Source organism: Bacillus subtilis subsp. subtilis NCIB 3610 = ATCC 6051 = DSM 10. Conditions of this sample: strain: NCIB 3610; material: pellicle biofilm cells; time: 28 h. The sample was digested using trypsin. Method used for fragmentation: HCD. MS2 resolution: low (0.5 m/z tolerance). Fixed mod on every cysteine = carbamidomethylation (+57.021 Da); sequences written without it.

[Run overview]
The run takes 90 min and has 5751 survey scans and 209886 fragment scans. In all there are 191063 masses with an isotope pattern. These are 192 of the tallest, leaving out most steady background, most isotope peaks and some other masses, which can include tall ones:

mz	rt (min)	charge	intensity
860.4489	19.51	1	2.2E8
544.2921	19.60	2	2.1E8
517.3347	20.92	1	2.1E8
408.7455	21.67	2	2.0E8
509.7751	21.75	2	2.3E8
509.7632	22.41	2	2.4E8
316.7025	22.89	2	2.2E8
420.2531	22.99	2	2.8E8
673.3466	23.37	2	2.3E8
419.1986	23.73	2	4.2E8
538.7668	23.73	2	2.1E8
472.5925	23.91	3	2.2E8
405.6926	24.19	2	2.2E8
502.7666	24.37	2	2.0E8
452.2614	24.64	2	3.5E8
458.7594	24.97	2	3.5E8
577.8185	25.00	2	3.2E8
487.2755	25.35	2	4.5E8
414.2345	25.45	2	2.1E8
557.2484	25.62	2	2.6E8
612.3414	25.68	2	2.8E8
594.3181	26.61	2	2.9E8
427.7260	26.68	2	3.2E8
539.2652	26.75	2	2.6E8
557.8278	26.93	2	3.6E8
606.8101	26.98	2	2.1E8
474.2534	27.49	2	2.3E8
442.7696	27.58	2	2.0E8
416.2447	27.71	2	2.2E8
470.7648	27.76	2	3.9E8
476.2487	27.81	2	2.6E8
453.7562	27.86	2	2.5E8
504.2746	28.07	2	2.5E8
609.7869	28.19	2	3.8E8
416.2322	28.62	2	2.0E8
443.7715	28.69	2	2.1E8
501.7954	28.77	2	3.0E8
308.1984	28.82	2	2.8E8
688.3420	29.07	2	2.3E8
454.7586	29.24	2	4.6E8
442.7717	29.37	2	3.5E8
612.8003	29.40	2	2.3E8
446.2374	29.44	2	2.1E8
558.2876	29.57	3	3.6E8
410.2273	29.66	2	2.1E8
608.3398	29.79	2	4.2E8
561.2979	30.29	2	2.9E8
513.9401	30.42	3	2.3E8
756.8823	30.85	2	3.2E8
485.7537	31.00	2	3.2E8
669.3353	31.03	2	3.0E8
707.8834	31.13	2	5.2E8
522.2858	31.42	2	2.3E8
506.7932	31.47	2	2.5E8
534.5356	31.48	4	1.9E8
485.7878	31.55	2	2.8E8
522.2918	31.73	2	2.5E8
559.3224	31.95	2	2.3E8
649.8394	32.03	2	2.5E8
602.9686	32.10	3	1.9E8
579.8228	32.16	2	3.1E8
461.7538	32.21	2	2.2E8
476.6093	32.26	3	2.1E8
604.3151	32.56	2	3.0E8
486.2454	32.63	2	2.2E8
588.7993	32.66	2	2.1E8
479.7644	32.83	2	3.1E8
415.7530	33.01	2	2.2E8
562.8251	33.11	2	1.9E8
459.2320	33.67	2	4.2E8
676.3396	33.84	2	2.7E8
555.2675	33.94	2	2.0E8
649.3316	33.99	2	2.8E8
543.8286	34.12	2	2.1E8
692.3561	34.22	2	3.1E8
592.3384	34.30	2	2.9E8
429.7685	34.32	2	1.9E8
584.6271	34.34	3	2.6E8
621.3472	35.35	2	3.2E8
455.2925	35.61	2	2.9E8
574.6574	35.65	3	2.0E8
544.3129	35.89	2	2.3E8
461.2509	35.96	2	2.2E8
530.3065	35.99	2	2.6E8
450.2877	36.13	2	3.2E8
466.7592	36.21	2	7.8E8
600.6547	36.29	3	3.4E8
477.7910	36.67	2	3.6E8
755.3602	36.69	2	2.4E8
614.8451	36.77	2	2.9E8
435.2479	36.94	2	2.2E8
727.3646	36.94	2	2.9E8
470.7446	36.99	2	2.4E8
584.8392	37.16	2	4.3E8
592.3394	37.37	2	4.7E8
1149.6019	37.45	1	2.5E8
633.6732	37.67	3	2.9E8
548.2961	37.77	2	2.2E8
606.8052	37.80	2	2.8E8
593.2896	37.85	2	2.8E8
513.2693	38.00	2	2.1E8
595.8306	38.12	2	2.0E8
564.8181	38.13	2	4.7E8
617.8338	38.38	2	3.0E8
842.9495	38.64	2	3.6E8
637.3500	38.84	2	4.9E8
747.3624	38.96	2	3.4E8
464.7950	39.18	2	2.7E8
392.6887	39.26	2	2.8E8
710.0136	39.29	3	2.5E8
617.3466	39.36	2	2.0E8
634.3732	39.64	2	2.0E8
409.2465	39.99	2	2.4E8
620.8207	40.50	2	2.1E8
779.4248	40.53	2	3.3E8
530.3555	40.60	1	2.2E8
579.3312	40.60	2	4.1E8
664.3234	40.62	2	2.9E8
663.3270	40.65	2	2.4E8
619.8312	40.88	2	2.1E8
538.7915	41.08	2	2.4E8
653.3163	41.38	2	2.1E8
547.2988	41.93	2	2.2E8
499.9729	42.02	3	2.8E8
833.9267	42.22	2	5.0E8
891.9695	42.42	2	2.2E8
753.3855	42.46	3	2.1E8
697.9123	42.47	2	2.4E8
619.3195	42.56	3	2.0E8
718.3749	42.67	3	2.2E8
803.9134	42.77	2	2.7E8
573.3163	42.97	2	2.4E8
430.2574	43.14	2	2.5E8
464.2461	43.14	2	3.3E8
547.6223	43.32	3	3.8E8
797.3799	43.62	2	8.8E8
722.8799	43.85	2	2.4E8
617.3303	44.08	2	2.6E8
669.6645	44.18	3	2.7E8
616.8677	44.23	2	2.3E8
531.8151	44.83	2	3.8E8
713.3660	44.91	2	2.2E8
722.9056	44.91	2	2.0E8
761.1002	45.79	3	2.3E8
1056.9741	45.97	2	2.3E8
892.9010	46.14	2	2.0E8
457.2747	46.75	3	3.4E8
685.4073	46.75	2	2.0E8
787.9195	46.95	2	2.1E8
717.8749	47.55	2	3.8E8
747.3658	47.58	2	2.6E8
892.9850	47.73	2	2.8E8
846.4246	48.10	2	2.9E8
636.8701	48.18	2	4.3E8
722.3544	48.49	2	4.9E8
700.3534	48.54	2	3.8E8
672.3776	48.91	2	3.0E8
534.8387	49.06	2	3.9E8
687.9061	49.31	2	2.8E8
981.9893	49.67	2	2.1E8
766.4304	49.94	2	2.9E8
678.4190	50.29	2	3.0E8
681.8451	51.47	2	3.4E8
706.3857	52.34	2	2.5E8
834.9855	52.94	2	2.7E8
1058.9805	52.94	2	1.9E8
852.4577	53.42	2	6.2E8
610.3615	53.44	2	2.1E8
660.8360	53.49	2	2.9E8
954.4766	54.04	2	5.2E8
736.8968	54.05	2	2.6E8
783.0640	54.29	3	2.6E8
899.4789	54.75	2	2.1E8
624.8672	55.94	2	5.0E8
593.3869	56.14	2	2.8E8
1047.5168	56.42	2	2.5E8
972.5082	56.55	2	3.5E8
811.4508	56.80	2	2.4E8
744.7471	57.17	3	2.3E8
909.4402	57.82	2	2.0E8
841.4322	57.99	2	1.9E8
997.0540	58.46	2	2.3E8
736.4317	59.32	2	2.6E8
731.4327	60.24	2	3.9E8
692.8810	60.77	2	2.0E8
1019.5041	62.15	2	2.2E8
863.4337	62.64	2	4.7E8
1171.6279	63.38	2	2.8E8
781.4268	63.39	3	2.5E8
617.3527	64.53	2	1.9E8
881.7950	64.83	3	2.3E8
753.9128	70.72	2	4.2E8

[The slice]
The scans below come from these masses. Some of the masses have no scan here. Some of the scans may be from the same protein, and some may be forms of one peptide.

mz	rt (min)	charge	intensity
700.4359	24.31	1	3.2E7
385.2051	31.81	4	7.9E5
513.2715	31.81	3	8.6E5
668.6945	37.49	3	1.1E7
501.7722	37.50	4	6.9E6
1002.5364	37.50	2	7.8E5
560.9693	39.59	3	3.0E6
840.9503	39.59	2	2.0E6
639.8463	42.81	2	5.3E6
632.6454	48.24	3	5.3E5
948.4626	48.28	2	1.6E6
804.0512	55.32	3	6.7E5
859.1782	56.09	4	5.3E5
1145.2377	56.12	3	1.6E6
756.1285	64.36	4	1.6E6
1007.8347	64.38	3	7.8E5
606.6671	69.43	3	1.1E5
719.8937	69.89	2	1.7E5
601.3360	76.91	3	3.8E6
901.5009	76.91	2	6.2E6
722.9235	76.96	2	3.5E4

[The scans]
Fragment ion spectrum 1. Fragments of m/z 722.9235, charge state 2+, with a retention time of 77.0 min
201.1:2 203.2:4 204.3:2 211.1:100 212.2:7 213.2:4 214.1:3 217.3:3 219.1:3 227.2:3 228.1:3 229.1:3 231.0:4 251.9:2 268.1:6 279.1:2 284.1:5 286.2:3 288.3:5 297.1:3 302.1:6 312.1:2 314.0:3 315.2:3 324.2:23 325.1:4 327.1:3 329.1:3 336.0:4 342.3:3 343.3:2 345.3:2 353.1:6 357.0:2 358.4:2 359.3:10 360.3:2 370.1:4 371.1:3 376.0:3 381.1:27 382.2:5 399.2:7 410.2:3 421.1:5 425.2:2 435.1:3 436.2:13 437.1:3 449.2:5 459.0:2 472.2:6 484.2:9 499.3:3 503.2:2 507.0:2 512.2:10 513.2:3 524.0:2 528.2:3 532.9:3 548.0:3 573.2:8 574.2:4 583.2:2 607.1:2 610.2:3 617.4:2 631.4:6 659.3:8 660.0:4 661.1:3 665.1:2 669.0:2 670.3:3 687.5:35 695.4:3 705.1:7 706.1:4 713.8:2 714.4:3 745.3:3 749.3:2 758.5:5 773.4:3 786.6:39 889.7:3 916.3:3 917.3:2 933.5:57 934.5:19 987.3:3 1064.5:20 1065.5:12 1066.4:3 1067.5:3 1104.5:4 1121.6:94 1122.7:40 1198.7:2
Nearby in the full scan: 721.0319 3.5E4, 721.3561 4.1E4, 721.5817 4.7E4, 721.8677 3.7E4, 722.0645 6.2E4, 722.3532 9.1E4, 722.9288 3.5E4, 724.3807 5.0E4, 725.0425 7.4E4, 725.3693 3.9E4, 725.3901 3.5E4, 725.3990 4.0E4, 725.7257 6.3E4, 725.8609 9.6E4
Sequences that fit:
* PILGMFVNTLALR [0.98]
Source protein: Plipastatin synthase subunit D (ppsD, P94459) (or a close relative)
Explained peaks: 211.1 (b2) | 288.3 (y2) | 324.2 (b3) | 359.3 (y3) | 360.3 (y3 13C) | 381.1 (b4) | 382.2 (b4 13C) | 472.2 (y4) | 484.2 (a5) | 512.2 (b5) | 513.2 (b5 13C) | 573.2 (y5) | 574.2 (y5 13C) | 659.3 (b6) | 687.5 (y6) | 786.6 (y7) | 933.5 (y8) | 934.5 (y8 13C) | 1064.5 (y9) | 1065.5 (y9 13C) | 1121.6 (y10) | 1122.7 (y10 13C)

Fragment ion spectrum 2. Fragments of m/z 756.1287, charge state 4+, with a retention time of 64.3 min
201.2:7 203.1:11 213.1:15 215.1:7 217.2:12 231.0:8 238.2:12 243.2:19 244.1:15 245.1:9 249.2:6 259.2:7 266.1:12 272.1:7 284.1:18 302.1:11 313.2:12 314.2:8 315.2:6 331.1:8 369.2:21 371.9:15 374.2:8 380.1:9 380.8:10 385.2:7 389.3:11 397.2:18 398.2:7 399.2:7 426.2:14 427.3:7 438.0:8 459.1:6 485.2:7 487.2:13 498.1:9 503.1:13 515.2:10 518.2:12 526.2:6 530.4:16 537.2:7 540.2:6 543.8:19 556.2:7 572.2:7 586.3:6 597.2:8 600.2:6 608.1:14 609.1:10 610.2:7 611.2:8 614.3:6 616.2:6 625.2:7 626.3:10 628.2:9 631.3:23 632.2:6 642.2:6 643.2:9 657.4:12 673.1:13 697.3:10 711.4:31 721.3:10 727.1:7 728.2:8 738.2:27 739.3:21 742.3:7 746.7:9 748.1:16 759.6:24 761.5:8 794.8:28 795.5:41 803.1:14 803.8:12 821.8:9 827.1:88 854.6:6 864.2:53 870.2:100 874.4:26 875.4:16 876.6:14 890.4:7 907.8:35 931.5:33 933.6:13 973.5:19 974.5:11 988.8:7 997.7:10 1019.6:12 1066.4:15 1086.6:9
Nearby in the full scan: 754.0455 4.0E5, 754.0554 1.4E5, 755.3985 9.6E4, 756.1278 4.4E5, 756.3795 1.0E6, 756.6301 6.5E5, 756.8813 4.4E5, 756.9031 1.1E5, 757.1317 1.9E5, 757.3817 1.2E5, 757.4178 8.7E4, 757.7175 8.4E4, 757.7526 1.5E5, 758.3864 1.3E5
Sequences that fit:
* ETALEAFEHQNYPFEELVDKLELTR [0.99]
Source protein: Plipastatin synthase subunit D (ppsD, P94459)
Explained peaks: 231.0 (b2) | 302.1 (b3) | 380.1 (y6 2+) | 389.3 (y3) | 397.2 (b4-H2O) | 398.2 (b4-H2O 13C) | 487.2 (y8 2+) | 518.2 (y4) | 526.2 (b5-H2O) | 543.8 (y9 2+) | 597.2 (b6-H2O) | 614.3 (y5-NH3) | 631.3 (y5) | 632.2 (y5 13C) | 711.4 (y17 3+) | 742.3 (y6-NH3) | 794.8 (y13 2+) | 827.1 (y20 3+) | 874.4 (y7) | 875.4 (y7 13C) | 907.8 (y22 3+) | 931.5 (y23 3+) | 933.6 (y15 2+) | 973.5 (y8) | 974.5 (y8 13C) | 997.7 (y16 2+) | 1086.6 (y9)

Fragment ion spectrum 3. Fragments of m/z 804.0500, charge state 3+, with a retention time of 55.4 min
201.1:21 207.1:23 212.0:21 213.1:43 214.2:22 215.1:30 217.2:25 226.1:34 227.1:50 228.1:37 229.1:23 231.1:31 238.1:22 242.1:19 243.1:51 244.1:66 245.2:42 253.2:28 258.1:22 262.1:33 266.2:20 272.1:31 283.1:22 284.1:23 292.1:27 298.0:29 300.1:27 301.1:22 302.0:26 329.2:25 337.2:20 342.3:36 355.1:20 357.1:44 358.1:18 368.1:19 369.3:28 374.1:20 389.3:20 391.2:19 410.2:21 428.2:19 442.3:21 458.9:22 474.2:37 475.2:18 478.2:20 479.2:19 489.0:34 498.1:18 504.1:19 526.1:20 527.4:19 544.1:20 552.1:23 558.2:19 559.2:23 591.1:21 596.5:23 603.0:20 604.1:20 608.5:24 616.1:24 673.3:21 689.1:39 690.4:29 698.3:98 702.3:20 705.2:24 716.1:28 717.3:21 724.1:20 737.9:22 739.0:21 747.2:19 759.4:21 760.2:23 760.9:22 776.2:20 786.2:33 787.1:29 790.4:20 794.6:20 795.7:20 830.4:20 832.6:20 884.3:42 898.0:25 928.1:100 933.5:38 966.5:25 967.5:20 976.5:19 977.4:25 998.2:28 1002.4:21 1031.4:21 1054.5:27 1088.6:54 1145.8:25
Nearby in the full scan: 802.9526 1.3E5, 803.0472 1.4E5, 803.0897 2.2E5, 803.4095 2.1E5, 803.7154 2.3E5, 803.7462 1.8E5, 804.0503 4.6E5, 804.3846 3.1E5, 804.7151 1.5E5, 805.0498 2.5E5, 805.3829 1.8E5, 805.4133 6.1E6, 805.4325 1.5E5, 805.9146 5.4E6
Sequences that fit:
* ETALEAFEHQNYPFEELVDK picked at isotope +1 [0.95]
Source protein: Plipastatin synthase subunit D (ppsD, P94459)
Explained peaks: 213.1 (b2-H2O) | 231.1 (b2) | 262.1 (y2) | 284.1 (b3-H2O) | 302.0 (b3) | 474.2 (y4) | 489.0 (y8 2+) | 898.0 (y14 2+) | 933.5 (y15 2+) | 976.5 (y8) | 998.2 (y16 2+) | 1054.5 (y17 2+)

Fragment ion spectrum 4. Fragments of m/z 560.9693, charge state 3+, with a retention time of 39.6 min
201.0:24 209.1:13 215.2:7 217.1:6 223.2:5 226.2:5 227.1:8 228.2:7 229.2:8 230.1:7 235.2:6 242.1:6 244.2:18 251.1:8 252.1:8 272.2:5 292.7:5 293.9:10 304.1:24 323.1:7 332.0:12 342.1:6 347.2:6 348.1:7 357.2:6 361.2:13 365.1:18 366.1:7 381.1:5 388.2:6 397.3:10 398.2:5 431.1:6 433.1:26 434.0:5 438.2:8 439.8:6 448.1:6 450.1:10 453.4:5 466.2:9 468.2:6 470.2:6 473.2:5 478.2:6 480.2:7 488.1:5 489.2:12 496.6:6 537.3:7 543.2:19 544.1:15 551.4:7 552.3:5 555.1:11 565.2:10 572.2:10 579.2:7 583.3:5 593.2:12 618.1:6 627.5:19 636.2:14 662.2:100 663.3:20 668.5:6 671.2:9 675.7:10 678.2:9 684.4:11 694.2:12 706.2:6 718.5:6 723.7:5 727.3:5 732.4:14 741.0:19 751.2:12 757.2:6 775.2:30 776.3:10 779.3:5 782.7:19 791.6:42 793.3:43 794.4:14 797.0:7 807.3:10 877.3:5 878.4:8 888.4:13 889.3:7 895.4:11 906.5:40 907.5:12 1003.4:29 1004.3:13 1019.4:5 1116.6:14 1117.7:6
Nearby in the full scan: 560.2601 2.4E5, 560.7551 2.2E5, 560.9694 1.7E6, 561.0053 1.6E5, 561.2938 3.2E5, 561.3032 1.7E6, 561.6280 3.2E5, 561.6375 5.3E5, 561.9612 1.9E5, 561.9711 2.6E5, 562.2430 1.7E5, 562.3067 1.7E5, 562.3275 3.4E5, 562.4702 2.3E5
Sequences that fit:
* VTLNHIDILTQEER [0.99]
Source protein: Plipastatin synthase subunit D (ppsD, P94459)
Explained peaks: 201.0 (b2) | 304.1 (y2) | 397.3 (b7 2+) | 433.1 (y3) | 434.0 (y3 13C) | 543.2 (y4-H2O) | 555.1 (precursor-H2O 3+) | 565.2 (b5) | 627.5 (y10 2+) | 662.2 (y5) | 663.3 (y5 13C) | 678.2 (b6) | 684.4 (y11 2+) | 741.0 (y12 2+) | 775.2 (y6) | 776.3 (y6 13C) | 791.6 (y13 2+) | 793.3 (b7) | 794.4 (b7 13C) | 888.4 (y7) | 889.3 (y7 13C) | 906.5 (b8) | 907.5 (b8 13C) | 1003.4 (y8) | 1004.3 (y8 13C) | 1019.4 (b9) | 1116.6 (y9) | 1117.7 (y9 13C)

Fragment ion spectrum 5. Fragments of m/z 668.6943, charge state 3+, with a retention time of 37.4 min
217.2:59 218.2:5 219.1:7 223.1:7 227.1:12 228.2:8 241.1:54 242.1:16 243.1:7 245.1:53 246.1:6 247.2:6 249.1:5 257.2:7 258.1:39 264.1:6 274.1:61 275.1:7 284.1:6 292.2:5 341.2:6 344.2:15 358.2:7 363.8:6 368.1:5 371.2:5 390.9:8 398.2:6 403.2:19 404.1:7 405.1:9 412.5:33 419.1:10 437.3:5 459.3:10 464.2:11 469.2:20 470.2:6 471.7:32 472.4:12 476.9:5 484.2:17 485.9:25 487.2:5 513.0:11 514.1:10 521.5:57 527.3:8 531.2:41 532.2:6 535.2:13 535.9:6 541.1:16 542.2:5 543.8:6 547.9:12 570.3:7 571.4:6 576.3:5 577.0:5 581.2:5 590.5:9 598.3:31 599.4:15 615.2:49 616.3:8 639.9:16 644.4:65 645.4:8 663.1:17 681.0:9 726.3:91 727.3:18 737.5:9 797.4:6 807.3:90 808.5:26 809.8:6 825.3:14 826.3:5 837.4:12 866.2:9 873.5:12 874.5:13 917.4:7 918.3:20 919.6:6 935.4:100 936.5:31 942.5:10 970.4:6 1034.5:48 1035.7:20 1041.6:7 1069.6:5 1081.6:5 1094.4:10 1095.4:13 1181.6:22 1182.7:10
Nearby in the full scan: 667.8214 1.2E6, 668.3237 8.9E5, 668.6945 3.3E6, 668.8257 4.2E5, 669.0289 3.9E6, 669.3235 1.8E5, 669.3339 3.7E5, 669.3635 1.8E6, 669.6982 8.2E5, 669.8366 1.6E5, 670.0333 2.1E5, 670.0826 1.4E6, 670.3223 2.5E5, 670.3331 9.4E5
Sequences that fit:
* TRPEGGKPFVQYLQEVR [0.99]
Source protein: Plipastatin synthase subunit D (ppsD, P94459) (or a close relative)
Explained peaks: 241.1 (b2-NH3) | 257.2 (y2-NH3) | 258.1 (b2) | 274.1 (y2) | 403.2 (y3) | 404.1 (y3 13C) | 412.5 (b8 2+) | 484.2 (b4) | 485.9 (b9 2+) | 531.2 (y4) | 532.2 (y4 13C) | 535.2 (b10 2+) | 541.1 (b5) | 542.2 (b5 13C) | 570.3 (a6) | 598.3 (b6) | 639.9 (y10 2+) | 644.4 (y5) | 645.4 (y5 13C) | 681.0 (b12 2+) | 726.3 (b7) | 727.3 (b7 13C) | 737.5 (b13 2+) | 807.3 (y6) | 808.5 (y6 13C) | 825.3 (y14 2+) | 866.2 (b15 2+) | 874.5 (y15 2+) | 935.4 (y7) | 936.5 (y7 13C) | 970.4 (b9) | 1034.5 (y8) | 1035.7 (y8 13C) | 1069.6 (b10) | 1181.6 (y9) | 1182.7 (y9 13C)

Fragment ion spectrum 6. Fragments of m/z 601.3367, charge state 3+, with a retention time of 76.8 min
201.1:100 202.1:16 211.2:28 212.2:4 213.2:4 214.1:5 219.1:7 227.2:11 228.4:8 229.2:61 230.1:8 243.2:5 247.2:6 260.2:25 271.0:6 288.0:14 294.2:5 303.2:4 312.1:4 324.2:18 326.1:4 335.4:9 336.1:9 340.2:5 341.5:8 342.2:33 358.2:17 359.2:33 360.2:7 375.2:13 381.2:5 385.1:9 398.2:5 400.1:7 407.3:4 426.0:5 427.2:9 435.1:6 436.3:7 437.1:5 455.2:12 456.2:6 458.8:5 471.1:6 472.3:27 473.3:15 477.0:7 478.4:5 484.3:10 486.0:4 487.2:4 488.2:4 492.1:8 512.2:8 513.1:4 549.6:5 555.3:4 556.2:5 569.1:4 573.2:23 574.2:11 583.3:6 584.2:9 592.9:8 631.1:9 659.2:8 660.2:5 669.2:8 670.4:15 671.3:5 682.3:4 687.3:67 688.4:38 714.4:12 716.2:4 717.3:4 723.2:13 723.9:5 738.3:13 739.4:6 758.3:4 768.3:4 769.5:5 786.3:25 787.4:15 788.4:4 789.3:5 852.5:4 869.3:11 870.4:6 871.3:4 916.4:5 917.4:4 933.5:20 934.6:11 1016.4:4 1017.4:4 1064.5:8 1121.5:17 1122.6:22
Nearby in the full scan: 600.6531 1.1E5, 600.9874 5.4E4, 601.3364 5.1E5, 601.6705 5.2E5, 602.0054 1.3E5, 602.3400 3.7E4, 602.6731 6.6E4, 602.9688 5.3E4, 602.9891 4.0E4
Compared with scan 1, the neutral mass is about 357.16 Da heavier. The peaks in common include that scan's y3, y4, y5, y6, y7, y8, y9 and y10. Shifted by that mass: scan 1's b4 to 738.3 (b7 here), b5 to 869.3 (b8 here), b6 to 1016.4 (b9 here).
Sequences that fit:
* DLEPILGMFVNTLALR [0.80]
* DLEPIIGMFVNTLAIR [0.15]
Source protein: Plipastatin synthase subunit D (ppsD, P94459) (or a close relative)
Explained peaks for the first candidate: 201.1 (a2) | 229.2 (b2) | 288.0 (y2) | 342.2 (y3-NH3) | 358.2 (b3) | 359.2 (y3) | 360.2 (y3 13C) | 455.2 (b4) | 472.3 (y4) | 555.3 (y5-H2O) | 573.2 (y5) | 574.2 (y5 13C) | 669.2 (y6-H2O) | 670.4 (y6-NH3) | 671.3 (y6-NH3 13C) | 687.3 (y6) | 688.4 (y6 13C) | 723.2 (y13 2+) | 738.3 (b7) | 739.4 (b7 13C) | 786.3 (y7) | 869.3 (b8) | 870.4 (b8 13C) | 933.5 (y8) | 934.6 (y8 13C) | 1016.4 (b9) | 1064.5 (y9) | 1121.5 (y10)

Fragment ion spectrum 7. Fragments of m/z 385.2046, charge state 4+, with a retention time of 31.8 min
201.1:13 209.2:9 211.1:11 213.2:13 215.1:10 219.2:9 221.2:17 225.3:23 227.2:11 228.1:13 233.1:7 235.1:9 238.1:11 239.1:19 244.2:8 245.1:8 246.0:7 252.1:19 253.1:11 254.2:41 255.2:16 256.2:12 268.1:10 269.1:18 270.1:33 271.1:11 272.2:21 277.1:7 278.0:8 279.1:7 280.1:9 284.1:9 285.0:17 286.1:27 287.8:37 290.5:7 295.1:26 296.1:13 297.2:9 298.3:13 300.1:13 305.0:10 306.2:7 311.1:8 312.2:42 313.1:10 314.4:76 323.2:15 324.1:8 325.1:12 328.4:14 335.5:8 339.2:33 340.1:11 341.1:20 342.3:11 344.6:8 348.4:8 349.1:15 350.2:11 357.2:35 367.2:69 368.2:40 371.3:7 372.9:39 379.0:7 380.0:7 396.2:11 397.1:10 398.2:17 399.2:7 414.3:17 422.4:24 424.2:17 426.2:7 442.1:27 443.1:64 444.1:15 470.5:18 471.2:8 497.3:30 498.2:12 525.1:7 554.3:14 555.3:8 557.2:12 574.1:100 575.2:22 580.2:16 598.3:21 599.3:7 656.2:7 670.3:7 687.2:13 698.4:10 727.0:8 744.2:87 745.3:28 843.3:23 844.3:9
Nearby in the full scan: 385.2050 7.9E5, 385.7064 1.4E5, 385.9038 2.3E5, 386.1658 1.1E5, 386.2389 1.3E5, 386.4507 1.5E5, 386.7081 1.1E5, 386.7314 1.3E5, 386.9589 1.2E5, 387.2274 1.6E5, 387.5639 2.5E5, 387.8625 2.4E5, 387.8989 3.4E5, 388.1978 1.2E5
Sequences that fit:
* GVKPDTPVGIMMHR [0.99]
Source protein: Plipastatin synthase subunit D (ppsD, P94459)
Explained peaks: 285.0 (b3) | 287.8 (y4 2+) | 312.2 (y2) | 314.4 (y8 3+) | 339.2 (b7-H2O 2+) | 348.4 (b7 2+) | 372.9 (y6 2+) | 422.4 (y7 2+) | 443.1 (y3) | 444.1 (y3 13C) | 497.3 (b5) | 498.2 (b5 13C) | 574.1 (y4) | 575.2 (y4 13C) | 598.3 (b6) | 599.3 (b6 13C) | 670.3 (y5-NH3) | 687.2 (y5) | 744.2 (y6) | 745.3 (y6 13C) | 843.3 (y7) | 844.3 (y7 13C)

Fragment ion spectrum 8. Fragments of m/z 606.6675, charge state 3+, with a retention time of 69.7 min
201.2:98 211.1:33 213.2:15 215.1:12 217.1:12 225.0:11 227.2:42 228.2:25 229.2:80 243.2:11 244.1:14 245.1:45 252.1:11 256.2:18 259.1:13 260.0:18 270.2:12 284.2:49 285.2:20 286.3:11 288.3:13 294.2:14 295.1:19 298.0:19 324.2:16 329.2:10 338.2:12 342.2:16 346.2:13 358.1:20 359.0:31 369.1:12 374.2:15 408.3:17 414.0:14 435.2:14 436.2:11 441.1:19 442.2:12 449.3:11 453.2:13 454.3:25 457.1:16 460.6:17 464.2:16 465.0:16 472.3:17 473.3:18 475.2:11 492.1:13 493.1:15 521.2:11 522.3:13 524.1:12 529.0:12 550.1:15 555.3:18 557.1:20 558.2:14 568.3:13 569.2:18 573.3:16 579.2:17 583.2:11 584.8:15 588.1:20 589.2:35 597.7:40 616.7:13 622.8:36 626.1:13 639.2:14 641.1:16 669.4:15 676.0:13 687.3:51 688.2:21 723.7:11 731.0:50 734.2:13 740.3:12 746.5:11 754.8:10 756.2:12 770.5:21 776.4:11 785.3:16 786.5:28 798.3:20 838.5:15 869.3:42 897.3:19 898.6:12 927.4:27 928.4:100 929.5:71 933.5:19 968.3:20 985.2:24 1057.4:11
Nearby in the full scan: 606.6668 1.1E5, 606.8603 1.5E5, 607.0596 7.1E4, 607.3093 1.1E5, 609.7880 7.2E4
Against scan 1, the neutral mass is about 373.15 Da heavier. The peaks in common include that scan's y2, y3, y4, y5, y6, y7 and y8.
Sequences that fit:
* DLEPILGM(ox)FVNTLALR [0.80]
* DLEPIIGM(ox)FVNTLAIR [0.15]
Source protein: Plipastatin synthase subunit D (ppsD, P94459) (or a close relative)
Explained peaks for the first candidate: 201.2 (a2) | 211.1 (b2-H2O) | 229.2 (b2) | 288.3 (y2) | 358.1 (b3) | 359.0 (y3) | 472.3 (y4) | 568.3 (b5) | 569.2 (y10 2+) | 573.3 (y5) | 626.1 (y11 2+) | 687.3 (y6) | 688.2 (y6 13C) | 731.0 (y13 2+) | 786.5 (y7) | 933.5 (y8)

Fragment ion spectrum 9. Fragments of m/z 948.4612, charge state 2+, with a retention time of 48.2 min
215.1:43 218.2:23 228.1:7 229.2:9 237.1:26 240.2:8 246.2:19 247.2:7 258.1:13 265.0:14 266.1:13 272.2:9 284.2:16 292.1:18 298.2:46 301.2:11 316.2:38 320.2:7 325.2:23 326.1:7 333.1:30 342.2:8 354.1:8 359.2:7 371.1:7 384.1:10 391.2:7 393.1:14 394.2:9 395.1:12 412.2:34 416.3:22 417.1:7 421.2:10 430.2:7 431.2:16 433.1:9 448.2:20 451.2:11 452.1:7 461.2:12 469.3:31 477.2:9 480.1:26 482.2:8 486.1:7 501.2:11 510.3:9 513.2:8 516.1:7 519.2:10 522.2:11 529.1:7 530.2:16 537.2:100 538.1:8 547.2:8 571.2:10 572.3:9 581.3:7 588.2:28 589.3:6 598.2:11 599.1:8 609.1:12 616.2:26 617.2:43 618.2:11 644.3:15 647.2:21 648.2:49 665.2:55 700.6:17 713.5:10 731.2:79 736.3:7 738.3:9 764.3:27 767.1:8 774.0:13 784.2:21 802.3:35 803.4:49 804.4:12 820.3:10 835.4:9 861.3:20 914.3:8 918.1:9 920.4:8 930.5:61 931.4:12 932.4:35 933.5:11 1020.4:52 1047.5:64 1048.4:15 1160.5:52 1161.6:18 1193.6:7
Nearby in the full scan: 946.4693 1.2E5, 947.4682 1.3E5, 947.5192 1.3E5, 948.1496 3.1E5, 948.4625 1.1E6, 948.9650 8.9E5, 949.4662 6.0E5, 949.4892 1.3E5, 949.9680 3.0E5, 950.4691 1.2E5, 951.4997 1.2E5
Sequences that fit:
* TLTYQELDEWSNGIAR [0.99]
Source protein: Plipastatin synthase subunit D (ppsD, P94459)
Explained peaks: 215.1 (b2) | 228.1 (y2-H2O) | 246.2 (y2) | 298.2 (b3-H2O) | 316.2 (b3) | 342.2 (y3-NH3) | 359.2 (y3) | 416.3 (y4) | 417.1 (y4 13C) | 451.2 (a4) | 461.2 (b4-H2O) | 513.2 (y5-NH3) | 530.2 (y5) | 617.2 (y6) | 618.2 (y6 13C) | 736.3 (b6) | 803.4 (y7) | 804.4 (y7 13C) | 932.4 (y8) | 933.5 (y8 13C) | 1047.5 (y9) | 1048.4 (y9 13C) | 1160.5 (y10) | 1161.6 (y10 13C)

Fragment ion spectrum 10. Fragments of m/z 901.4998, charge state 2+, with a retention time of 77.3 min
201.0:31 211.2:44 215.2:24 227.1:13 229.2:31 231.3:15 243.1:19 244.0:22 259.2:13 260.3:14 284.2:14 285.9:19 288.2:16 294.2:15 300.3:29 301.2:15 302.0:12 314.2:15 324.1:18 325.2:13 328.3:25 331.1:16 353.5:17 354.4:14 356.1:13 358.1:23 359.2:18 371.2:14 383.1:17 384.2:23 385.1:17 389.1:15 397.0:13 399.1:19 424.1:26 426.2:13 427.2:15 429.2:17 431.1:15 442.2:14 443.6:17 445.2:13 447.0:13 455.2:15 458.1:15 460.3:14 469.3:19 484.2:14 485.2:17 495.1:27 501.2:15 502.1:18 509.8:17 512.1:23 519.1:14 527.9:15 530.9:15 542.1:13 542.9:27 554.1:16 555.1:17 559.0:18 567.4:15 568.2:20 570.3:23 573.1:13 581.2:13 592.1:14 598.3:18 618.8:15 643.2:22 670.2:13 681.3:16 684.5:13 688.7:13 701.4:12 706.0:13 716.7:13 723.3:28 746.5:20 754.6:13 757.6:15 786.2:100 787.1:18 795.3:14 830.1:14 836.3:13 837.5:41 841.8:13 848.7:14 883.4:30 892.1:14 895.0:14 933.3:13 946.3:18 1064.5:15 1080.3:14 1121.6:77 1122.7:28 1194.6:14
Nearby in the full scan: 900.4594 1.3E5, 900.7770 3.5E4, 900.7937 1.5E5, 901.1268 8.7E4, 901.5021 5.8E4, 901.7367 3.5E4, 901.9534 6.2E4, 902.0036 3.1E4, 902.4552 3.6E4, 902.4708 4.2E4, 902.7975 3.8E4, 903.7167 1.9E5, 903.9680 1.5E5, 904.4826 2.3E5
Relative to scan 1, the neutral mass is about 357.15 Da heavier. The peaks in common include scan 1's y2, y5, y7, y8, y9 and y10. Shifted by that mass: that scan's b2 to 568.2 (b5 here), b3 to 681.3 (b6 here).
Sequences that fit:
* DLEPILGMFVNTLALR [0.80]
* DLEPIIGMFVNTLAIR [0.15]
Source protein: Plipastatin synthase subunit D (ppsD, P94459) (or a close relative)
Explained peaks for the first candidate: 201.0 (a2) | 211.2 (b2-H2O) | 229.2 (b2) | 288.2 (y2) | 358.1 (b3) | 427.2 (a4) | 455.2 (b4) | 568.2 (b5) | 573.1 (y5) | 681.3 (b6) | 786.2 (y7) | 787.1 (y7 13C) | 933.3 (y8) | 1064.5 (y9) | 1121.6 (y10) | 1122.7 (y10 13C)

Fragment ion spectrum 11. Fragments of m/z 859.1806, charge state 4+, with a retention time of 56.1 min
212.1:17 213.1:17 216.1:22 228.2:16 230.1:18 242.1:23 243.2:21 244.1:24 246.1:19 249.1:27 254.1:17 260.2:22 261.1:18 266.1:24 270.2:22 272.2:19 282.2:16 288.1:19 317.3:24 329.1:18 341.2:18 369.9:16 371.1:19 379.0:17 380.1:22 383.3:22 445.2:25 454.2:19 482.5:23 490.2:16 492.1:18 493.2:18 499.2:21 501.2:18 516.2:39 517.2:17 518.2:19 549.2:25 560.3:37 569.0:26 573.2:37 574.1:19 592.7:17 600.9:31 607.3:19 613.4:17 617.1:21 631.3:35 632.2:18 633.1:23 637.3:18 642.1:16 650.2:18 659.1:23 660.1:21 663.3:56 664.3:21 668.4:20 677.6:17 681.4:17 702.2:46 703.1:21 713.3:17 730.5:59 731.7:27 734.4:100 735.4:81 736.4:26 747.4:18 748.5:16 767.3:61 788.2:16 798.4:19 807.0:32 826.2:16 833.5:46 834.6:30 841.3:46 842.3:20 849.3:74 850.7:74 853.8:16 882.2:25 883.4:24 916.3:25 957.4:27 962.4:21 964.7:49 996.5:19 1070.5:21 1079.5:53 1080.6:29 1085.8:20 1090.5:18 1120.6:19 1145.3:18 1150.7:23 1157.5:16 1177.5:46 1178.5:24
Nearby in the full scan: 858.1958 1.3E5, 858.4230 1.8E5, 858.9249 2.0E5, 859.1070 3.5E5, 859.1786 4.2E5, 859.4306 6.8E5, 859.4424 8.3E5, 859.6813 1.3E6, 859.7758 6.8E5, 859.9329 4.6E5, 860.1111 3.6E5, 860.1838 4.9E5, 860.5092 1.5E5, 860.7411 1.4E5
Sequences that fit:
* HQLLNEFNTGQANQYGVQTISQLFEQQAAR [0.99]
Source protein: Plipastatin synthase subunit D (ppsD, P94459)
Explained peaks: 246.1 (y2) | 266.1 (b2) | 379.0 (b3) | 445.2 (y4) | 492.1 (b4) | 549.2 (b9 2+) | 573.2 (y5) | 702.2 (y6) | 703.1 (y6 13C) | 734.4 (b13 2+) | 798.4 (b14 2+) | 849.3 (y7) | 962.4 (y8) | 1090.5 (y9) | 1177.5 (y10) | 1178.5 (y10 13C)

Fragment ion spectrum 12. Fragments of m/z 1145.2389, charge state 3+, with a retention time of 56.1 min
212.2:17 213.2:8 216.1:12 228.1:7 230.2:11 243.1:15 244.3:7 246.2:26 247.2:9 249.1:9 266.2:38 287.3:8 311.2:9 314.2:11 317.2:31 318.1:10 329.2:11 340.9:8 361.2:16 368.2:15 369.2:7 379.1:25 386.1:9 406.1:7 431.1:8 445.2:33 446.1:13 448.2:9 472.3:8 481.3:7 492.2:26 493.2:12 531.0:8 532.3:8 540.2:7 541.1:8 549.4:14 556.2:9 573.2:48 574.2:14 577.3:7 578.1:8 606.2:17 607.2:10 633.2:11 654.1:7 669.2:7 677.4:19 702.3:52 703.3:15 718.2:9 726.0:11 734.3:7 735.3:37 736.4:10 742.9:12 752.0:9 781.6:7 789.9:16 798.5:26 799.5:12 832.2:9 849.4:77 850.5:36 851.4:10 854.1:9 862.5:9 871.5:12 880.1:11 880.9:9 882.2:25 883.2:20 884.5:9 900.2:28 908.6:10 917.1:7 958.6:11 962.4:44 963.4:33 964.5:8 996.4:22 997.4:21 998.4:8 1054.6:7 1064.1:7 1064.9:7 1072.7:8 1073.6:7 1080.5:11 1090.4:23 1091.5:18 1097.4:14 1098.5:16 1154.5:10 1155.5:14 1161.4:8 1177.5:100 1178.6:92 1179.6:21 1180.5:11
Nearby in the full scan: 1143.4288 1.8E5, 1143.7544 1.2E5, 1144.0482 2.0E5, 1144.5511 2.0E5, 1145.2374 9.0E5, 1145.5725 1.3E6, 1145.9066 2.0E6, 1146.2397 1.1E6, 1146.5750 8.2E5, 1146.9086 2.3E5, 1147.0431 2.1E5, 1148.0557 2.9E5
The same neutral mass as scan 11, at another charge and at about the same time. Shared peaks include that scan's y2, y4, y5, y6, y7, y8, y9 and y10.
Sequences that fit:
* HQLLNEFNTGQANQYGVQTISQLFEQQAAR [0.99]
Source protein: Plipastatin synthase subunit D (ppsD, P94459)
Explained peaks: 228.1 (y2-H2O) | 246.2 (y2) | 249.1 (b2-NH3) | 266.2 (b2) | 287.3 (y5 2+) | 317.2 (y3) | 368.2 (b6 2+) | 379.1 (b3) | 445.2 (y4) | 446.1 (y4 13C) | 492.2 (b4) | 549.4 (b9 2+) | 556.2 (y5-NH3) | 573.2 (y5) | 574.2 (y5 13C) | 606.2 (b5) | 677.4 (b12 2+) | 702.3 (y6) | 703.3 (y6 13C) | 734.3 (b13 2+) | 735.3 (b6) | 736.4 (b6 13C) | 798.5 (b14 2+) | 849.4 (y7) | 850.5 (y7 13C) | 880.1 (b15 2+) | 908.6 (b16 2+) | 962.4 (y8) | 963.4 (y8 13C) | 996.4 (b8) | 1072.7 (b19 2+) | 1080.5 (b9-NH3) | 1090.4 (y9) | 1091.5 (y9 13C) | 1097.4 (b9) | 1154.5 (b10) | 1177.5 (y10) | 1178.6 (y10 13C)

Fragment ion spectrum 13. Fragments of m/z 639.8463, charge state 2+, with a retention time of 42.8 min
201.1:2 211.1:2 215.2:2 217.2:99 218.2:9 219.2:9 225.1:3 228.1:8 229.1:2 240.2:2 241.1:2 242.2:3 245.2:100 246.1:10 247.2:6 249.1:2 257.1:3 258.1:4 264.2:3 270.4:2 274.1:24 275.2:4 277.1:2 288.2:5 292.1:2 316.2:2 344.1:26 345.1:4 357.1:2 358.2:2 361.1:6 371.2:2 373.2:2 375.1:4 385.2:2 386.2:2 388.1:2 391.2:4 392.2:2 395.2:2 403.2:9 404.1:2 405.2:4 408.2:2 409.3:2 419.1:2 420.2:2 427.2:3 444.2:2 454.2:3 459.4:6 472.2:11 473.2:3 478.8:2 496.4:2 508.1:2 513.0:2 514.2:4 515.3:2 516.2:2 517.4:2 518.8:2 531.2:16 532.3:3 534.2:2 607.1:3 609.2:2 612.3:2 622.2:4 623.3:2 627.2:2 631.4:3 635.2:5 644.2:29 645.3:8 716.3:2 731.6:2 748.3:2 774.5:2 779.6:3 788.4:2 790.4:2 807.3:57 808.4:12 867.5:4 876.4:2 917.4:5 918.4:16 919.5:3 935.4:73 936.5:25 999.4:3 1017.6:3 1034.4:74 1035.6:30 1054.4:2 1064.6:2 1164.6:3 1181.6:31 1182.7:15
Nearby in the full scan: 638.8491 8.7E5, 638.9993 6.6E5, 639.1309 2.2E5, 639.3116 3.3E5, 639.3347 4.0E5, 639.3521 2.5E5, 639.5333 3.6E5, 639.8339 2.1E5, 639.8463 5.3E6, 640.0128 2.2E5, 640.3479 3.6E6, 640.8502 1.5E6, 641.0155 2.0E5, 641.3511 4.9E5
Against scan 5, this peptide measures about 725.38 Da lighter. The peaks in common include scan 5's y2, y3, y4, y5, y6, y7, y8 and y9. Moved by the same mass: that scan's b9 to 245.2 (b2 here), b10 to 344.1 (b3 here).
Sequences that fit:
* PFVQYLQEVR [0.99]
Source protein: Plipastatin synthase subunit D (ppsD, P94459) (or a close relative)
Explained peaks: 217.2 (a2) | 228.1 (b2-NH3) | 245.2 (b2) | 257.1 (y2-NH3) | 274.1 (y2) | 344.1 (b3) | 386.2 (y3-NH3) | 403.2 (y3) | 404.1 (y3 13C) | 444.2 (a4) | 454.2 (b4-H2O) | 472.2 (b4) | 473.2 (b4 13C) | 514.2 (y4-NH3) | 531.2 (y4) | 532.3 (y4 13C) | 635.2 (b5) | 644.2 (y5) | 645.3 (y5 13C) | 807.3 (y6) | 808.4 (y6 13C) | 917.4 (y7-H2O) | 918.4 (y7-NH3) | 919.5 (y7-NH3 13C) | 935.4 (y7) | 936.5 (y7 13C) | 1017.6 (y8-NH3) | 1034.4 (y8) | 1035.6 (y8 13C) | 1164.6 (y9-NH3) | 1181.6 (y9) | 1182.7 (y9 13C)

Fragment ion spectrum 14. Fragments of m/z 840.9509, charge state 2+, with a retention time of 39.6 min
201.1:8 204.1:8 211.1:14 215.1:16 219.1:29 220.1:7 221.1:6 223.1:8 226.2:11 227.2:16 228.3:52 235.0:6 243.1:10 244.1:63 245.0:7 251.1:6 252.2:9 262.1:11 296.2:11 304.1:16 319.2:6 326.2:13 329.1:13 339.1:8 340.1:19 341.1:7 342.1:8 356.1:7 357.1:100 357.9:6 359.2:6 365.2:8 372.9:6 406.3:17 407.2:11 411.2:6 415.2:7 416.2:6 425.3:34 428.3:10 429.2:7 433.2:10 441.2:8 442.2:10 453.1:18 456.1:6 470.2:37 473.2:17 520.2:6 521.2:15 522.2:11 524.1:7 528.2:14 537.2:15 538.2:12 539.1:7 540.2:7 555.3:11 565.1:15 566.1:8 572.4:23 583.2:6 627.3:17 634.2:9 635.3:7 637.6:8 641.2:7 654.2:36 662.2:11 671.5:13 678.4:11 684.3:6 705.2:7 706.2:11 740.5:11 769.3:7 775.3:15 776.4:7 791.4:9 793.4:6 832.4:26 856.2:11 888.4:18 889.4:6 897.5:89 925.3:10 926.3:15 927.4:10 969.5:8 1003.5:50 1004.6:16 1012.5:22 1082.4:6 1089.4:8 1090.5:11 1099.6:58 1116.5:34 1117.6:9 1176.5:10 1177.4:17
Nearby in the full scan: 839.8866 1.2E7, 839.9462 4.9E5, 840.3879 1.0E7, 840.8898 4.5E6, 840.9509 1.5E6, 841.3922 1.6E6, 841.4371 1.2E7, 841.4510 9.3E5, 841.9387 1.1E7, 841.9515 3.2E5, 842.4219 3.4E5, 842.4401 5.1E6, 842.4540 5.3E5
The same neutral mass as scan 4, in a different charge state and at about the same time. The peaks in common include scan 4's y5, y6, y7, y8, y9, y10 2+, y11 2+ and y13 2+.
Sequences that fit:
* VTLNHIDILTQEER [0.99]
Source protein: Plipastatin synthase subunit D (ppsD, P94459)
Explained peaks: 201.1 (b2) | 296.2 (b3-H2O) | 304.1 (y2) | 411.2 (b4-NH3) | 415.2 (y3-H2O) | 428.3 (b4) | 433.2 (y3) | 537.2 (a5) | 565.1 (b5) | 627.3 (y10 2+) | 662.2 (y5) | 678.4 (b6) | 684.3 (y11 2+) | 775.3 (y6) | 791.4 (y13 2+) | 793.4 (b7) | 888.4 (y7) | 1003.5 (y8) | 1004.6 (y8 13C) | 1099.6 (y9-NH3) | 1116.5 (y9) | 1117.6 (y9 13C)

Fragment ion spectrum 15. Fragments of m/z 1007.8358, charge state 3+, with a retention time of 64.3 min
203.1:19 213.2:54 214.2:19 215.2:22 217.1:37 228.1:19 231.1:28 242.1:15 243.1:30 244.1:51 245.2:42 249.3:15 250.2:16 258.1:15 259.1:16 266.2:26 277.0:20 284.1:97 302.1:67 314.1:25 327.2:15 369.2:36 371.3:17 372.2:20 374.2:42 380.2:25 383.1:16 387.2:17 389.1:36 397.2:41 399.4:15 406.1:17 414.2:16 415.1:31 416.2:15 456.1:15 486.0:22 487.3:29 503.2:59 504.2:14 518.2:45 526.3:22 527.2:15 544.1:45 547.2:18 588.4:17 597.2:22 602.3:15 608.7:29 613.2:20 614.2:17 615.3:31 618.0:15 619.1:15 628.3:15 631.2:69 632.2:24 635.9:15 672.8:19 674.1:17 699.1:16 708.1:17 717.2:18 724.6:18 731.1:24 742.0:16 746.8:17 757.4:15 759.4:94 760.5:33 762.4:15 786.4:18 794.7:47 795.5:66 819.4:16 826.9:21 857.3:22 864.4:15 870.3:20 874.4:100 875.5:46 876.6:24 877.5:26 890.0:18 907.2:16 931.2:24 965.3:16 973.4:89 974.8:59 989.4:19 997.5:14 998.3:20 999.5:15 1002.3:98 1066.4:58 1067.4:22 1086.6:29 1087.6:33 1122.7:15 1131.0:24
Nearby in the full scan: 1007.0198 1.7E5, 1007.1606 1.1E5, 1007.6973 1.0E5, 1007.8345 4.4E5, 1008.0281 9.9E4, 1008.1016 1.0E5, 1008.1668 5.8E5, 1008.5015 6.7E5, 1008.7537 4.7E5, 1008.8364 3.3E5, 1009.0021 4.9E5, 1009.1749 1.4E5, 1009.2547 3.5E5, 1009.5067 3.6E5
The same neutral mass as scan 2, in a different charge state and at about the same time. Shared peaks include that scan's y3, y4, y5, y7, y8, y9, y13 2+ and y16 2+.
Sequences that fit:
* ETALEAFEHQNYPFEELVDKLELTR [0.99]
Source protein: Plipastatin synthase subunit D (ppsD, P94459)
Explained peaks: 231.1 (b2) | 258.1 (y2-H2O) | 302.1 (b3) | 389.1 (y3) | 415.1 (b4) | 518.2 (y4) | 544.1 (b5 or y9 2+) | 597.2 (b6-H2O) | 615.3 (b6) | 631.2 (y5) | 632.2 (y5 13C) | 635.9 (b11 2+) | 717.2 (b12 2+) | 759.4 (y6) | 760.5 (y6 13C) | 794.7 (y13 2+) | 874.4 (y7) | 875.5 (y7 13C) | 973.4 (y8) | 997.5 (y16 2+) | 1066.4 (y17 2+) | 1086.6 (y9)

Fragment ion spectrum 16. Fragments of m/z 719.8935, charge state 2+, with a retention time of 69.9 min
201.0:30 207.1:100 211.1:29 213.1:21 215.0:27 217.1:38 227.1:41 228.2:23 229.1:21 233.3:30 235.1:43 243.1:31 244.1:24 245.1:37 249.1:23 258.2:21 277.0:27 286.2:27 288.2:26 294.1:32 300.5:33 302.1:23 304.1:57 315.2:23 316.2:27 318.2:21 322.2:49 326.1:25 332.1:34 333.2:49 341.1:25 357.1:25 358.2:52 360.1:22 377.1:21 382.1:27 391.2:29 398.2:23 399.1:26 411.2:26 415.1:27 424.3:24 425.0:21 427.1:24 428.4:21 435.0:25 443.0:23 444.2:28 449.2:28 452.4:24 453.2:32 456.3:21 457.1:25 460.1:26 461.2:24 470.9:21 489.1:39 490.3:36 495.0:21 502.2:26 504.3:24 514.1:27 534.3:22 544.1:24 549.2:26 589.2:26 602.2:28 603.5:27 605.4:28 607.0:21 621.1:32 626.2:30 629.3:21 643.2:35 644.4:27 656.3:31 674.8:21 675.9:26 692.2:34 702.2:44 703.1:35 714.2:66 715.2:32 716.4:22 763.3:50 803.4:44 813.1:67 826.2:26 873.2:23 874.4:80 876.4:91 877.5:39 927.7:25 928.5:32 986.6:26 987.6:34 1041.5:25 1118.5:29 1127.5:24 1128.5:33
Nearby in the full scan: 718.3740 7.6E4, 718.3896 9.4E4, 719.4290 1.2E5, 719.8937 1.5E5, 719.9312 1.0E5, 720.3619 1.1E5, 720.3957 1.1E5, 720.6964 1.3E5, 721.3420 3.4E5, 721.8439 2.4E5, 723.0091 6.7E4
Sequences that fit:
* SFSMIASILGVWK [0.98]
Source protein: Plipastatin synthase subunit D (ppsD, P94459)
Explained peaks: 207.1 (a2) | 217.1 (b2-H2O) | 235.1 (b2) | 294.1 (a3) | 304.1 (b3-H2O) | 315.2 (y2-H2O) | 322.2 (b3) | 333.2 (y2) | 358.2 (y6 2+) | 435.0 (b4-H2O) | 453.2 (b4) | 489.1 (y4) | 986.6 (y9)

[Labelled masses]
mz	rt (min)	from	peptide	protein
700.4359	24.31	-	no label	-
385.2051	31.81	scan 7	GVKPDTPVGIMMHR	ppsD
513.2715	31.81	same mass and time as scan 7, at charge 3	GVKPDTPVGIMMHR	ppsD
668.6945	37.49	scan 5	TRPEGGKPFVQYLQEVR	ppsD (or a close relative)
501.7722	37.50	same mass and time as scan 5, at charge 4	TRPEGGKPFVQYLQEVR	ppsD (or a close relative)
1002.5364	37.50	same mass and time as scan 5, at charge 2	TRPEGGKPFVQYLQEVR	ppsD (or a close relative)
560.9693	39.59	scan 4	VTLNHIDILTQEER	ppsD
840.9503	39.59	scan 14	VTLNHIDILTQEER	ppsD
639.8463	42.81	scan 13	PFVQYLQEVR	ppsD (or a close relative)
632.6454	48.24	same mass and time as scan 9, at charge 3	TLTYQELDEWSNGIAR	ppsD
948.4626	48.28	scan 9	TLTYQELDEWSNGIAR	ppsD
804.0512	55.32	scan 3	ETALEAFEHQNYPFEELVDK picked at isotope +1	ppsD
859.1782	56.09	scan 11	HQLLNEFNTGQANQYGVQTISQLFEQQAAR	ppsD
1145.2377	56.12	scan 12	HQLLNEFNTGQANQYGVQTISQLFEQQAAR	ppsD
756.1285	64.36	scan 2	ETALEAFEHQNYPFEELVDKLELTR	ppsD
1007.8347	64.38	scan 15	ETALEAFEHQNYPFEELVDKLELTR	ppsD
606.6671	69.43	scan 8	DLEPILGM(ox)FVNTLALR (I or L uncertain)	ppsD (or a close relative)
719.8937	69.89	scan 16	SFSMIASILGVWK	ppsD
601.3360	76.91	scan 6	DLEPILGMFVNTLALR (I or L uncertain)	ppsD (or a close relative)
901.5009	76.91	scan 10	DLEPILGMFVNTLALR (I or L uncertain)	ppsD (or a close relative)
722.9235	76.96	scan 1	PILGMFVNTLALR	ppsD (or a close relative)

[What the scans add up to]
- Scans 1, 2, 3, 4, 5, 6, 7, 8, 9, 10, 11, 12, 13, 14, 15 and 16: 11 peptides of Plipastatin synthase subunit D (ppsD, P94459). These scans cover residues 2355-2412, 2502-2545, 2558-2573 and 2579-2605 of its 3603 residues. 4 of the peptides could also come from a close relative.